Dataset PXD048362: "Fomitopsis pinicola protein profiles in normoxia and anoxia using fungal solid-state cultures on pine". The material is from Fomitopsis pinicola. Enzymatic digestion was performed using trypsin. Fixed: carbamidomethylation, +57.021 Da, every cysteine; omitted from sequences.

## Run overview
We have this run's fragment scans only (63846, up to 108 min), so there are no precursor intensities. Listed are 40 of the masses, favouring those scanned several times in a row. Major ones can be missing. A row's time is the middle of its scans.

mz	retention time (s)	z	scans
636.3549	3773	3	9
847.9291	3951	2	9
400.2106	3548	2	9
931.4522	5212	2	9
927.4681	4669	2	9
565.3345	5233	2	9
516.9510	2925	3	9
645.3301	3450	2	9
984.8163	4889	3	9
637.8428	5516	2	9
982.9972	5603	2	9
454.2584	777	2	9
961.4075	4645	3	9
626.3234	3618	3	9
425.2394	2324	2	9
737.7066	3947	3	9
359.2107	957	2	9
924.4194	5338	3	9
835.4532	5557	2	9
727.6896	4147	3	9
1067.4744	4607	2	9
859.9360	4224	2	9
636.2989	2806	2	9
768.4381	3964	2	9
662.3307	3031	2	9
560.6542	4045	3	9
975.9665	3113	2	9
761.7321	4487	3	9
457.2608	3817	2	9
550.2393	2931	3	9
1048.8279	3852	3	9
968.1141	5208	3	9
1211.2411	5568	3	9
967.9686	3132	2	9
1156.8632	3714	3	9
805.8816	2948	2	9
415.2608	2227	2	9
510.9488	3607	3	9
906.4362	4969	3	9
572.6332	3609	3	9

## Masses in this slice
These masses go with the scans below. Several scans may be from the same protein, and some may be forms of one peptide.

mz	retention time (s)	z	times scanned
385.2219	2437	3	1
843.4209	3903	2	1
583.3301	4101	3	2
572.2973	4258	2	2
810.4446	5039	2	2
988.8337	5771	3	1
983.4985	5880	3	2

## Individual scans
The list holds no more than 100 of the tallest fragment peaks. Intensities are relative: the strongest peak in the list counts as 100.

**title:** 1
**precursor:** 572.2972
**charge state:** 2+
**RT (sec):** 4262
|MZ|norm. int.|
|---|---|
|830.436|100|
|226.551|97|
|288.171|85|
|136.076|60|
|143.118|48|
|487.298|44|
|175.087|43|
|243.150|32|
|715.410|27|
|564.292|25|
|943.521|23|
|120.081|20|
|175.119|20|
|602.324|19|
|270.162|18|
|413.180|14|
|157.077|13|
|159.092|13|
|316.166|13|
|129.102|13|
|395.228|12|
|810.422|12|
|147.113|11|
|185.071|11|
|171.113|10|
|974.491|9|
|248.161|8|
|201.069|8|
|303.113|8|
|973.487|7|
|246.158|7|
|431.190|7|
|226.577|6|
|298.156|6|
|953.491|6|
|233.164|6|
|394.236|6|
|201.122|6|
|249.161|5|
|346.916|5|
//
Peak assignments:
147.113 → y1 +K
248.161 → y2 +T
395.228 → y3 +F
810.422 → y7
973.487 → y8 +Y
171.113 → b2 +GI
129.102 → y1-H2O
316.166 → b3-H2O
143.118 → a2
303.113 → internal-GMN
120.081 → Imm-F
136.076 → Imm-Y
Likeliest peptide: GIYGMNIFTK
Probability correct: 99%
Next best: none found

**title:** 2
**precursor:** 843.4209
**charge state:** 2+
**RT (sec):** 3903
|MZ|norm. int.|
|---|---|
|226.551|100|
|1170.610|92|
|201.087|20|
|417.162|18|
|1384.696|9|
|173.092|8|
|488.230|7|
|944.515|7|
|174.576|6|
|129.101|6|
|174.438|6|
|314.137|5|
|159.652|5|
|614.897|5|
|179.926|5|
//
Peak assignments:
944.515 → y9
1170.610 → y11 +PE
1384.696 → y13 +DV
201.087 → b2 +AE
417.162 → b4 +TD
173.092 → a2
314.137 → internal-PES
Likeliest peptide: AETDVPESAAELIGQR
Probability correct: 90%
Next best: none found

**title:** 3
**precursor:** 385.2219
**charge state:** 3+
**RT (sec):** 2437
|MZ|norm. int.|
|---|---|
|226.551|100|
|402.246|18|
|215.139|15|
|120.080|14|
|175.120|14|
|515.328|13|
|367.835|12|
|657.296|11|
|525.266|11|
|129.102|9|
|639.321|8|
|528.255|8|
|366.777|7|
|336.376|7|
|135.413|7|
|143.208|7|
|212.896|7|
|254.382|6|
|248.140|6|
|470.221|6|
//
Peak assignments:
175.120 → y1 +R
402.246 → y3 +NI
515.328 → y4 +L
215.139 → b2 +TL
639.321 → b6
Likeliest peptide: TLHGVMLNIR
Probability correct: 90%
Next best: none found

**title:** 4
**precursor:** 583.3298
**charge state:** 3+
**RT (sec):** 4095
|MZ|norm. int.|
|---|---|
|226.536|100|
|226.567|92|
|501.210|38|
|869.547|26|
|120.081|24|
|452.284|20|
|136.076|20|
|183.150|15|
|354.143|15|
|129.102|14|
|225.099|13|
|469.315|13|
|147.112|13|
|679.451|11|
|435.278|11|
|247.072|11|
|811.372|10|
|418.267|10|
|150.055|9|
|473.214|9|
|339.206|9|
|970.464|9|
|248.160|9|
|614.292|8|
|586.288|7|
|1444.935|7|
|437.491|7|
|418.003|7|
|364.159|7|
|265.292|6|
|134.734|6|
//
Peak assignments:
147.112 → y1 +K
586.288 → y4 +FEY
970.464 → y8
469.315 → b4
679.451 → b6 +PL
129.102 → y1-H2O
452.284 → b4-NH3
120.081 → Imm-F
136.076 → Imm-Y
Likeliest peptide: KLINPLVAAQNFEYK
Probability correct: 45%
Next best: KLLNPLVAAQNFEYK - 45%

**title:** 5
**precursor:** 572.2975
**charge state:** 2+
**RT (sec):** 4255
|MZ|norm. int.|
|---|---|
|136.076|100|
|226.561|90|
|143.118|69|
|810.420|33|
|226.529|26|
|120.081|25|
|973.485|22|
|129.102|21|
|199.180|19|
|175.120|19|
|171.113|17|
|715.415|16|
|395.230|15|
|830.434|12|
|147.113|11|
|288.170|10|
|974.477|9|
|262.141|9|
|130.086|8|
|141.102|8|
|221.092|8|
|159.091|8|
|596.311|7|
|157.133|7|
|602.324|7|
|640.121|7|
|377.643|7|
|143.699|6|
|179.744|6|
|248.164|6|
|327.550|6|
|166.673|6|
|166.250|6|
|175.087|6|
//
The same precursor as scan 1 and at about the same time. The peaks in common include that scan's b2, y1, y2, y3, y7 and y8.
Peak assignments:
147.113 → y1 +K
248.164 → y2 +T
395.230 → y3 +F
810.420 → y7
973.485 → y8 +Y
171.113 → b2 +GI
129.102 → y1-H2O
130.086 → y1-NH3
143.118 → a2
221.092 → internal-YG
120.081 → Imm-F
136.076 → Imm-Y
Likeliest peptide: GIYGMNIFTK
Probability correct: 99%
Next best: none found

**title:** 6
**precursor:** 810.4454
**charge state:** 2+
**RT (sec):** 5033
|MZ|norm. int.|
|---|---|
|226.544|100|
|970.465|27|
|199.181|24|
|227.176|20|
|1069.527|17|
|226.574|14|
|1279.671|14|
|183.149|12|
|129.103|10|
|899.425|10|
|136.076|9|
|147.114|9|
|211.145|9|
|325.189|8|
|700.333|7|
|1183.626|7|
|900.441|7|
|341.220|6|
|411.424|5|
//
Peak assignments:
147.114 → y1 +K
700.333 → y5
899.425 → y7 +AQ
970.465 → y8 +A
1069.527 → y9 +V
1279.671 → y11 +PL
227.176 → b2 +LI
341.220 → b3 +N
129.103 → y1-H2O
199.181 → a2
183.149 → internal-PL-CO
211.145 → internal-PL
325.189 → internal-INP
136.076 → Imm-Y
Likeliest peptide: LINPLVAAQNFEYK
Probability correct: 50%
Next best: LLNPLVAAQNFEYK - 50%

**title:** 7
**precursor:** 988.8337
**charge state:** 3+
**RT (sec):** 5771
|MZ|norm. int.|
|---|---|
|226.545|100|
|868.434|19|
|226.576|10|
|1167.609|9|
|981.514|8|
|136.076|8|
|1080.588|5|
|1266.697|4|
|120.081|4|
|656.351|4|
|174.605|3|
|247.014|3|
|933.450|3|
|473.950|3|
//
Peak assignments:
868.434 → y8
981.514 → y9 +L
1080.588 → y10 +V
1167.609 → y11 +S
1266.697 → y12 +V
120.081 → Imm-F
136.076 → Imm-Y
Likeliest peptide: M[Oxidation]SNILDKPLESSFGYVSVLPGAFSAYR
Probability correct: 60%
Next best: none found

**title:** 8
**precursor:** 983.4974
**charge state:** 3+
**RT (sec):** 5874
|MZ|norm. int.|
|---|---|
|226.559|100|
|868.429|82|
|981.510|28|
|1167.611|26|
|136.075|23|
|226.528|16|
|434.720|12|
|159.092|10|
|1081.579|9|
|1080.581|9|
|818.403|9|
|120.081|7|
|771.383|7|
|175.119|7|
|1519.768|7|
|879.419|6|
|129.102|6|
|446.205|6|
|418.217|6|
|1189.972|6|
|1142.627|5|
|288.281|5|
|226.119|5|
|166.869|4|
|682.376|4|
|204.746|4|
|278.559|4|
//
Peak assignments:
175.119 → y1 +R
771.383 → y7
868.429 → y8 +P
434.720 → y8^2
981.510 → y9 +L
1080.581 → y10 +V
1167.611 → y11 +S
446.205 → b4
226.119 → internal-PGA
120.081 → Imm-F
136.075 → Imm-Y
1081.579 → y10 isotope
Likeliest peptide: MSNILDKPLESSFGYVSVLPGAFSAYR
Probability correct: 90%
Next best: none found

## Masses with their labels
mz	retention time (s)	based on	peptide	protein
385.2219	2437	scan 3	TLHGVMLNIR	Chitin synthase (S8FQT8)
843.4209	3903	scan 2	AETDVPESAAELIGQR	Chitin synthase (S8FQT8)
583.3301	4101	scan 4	KLINPLVAAQNFEYK (I or L uncertain)	Chitin synthase (S8FQT8)
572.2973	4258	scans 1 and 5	GIYGMNIFTK	Chitin synthase (S8FQT8)
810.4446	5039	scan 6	LINPLVAAQNFEYK (I or L uncertain)	Chitin synthase (S8FQT8)
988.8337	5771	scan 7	M[Oxidation]SNILDKPLESSFGYVSVLPGAFSAYR (uncertain)	Chitin synthase (S8FQT8), if the peptide is right
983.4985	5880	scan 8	MSNILDKPLESSFGYVSVLPGAFSAYR	Chitin synthase (S8FQT8)

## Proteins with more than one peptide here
- Scans 1, 2, 3, 4, 5, 6 and 8: 6 peptides of Chitin synthase (FOMPIDRAFT_160195, S8FQT8, Fomitopsis schrenkii). These scans cover residues 208-217, 391-432, 459-468 and 500-515 of its 886 residues. Scan 7 may belong here too.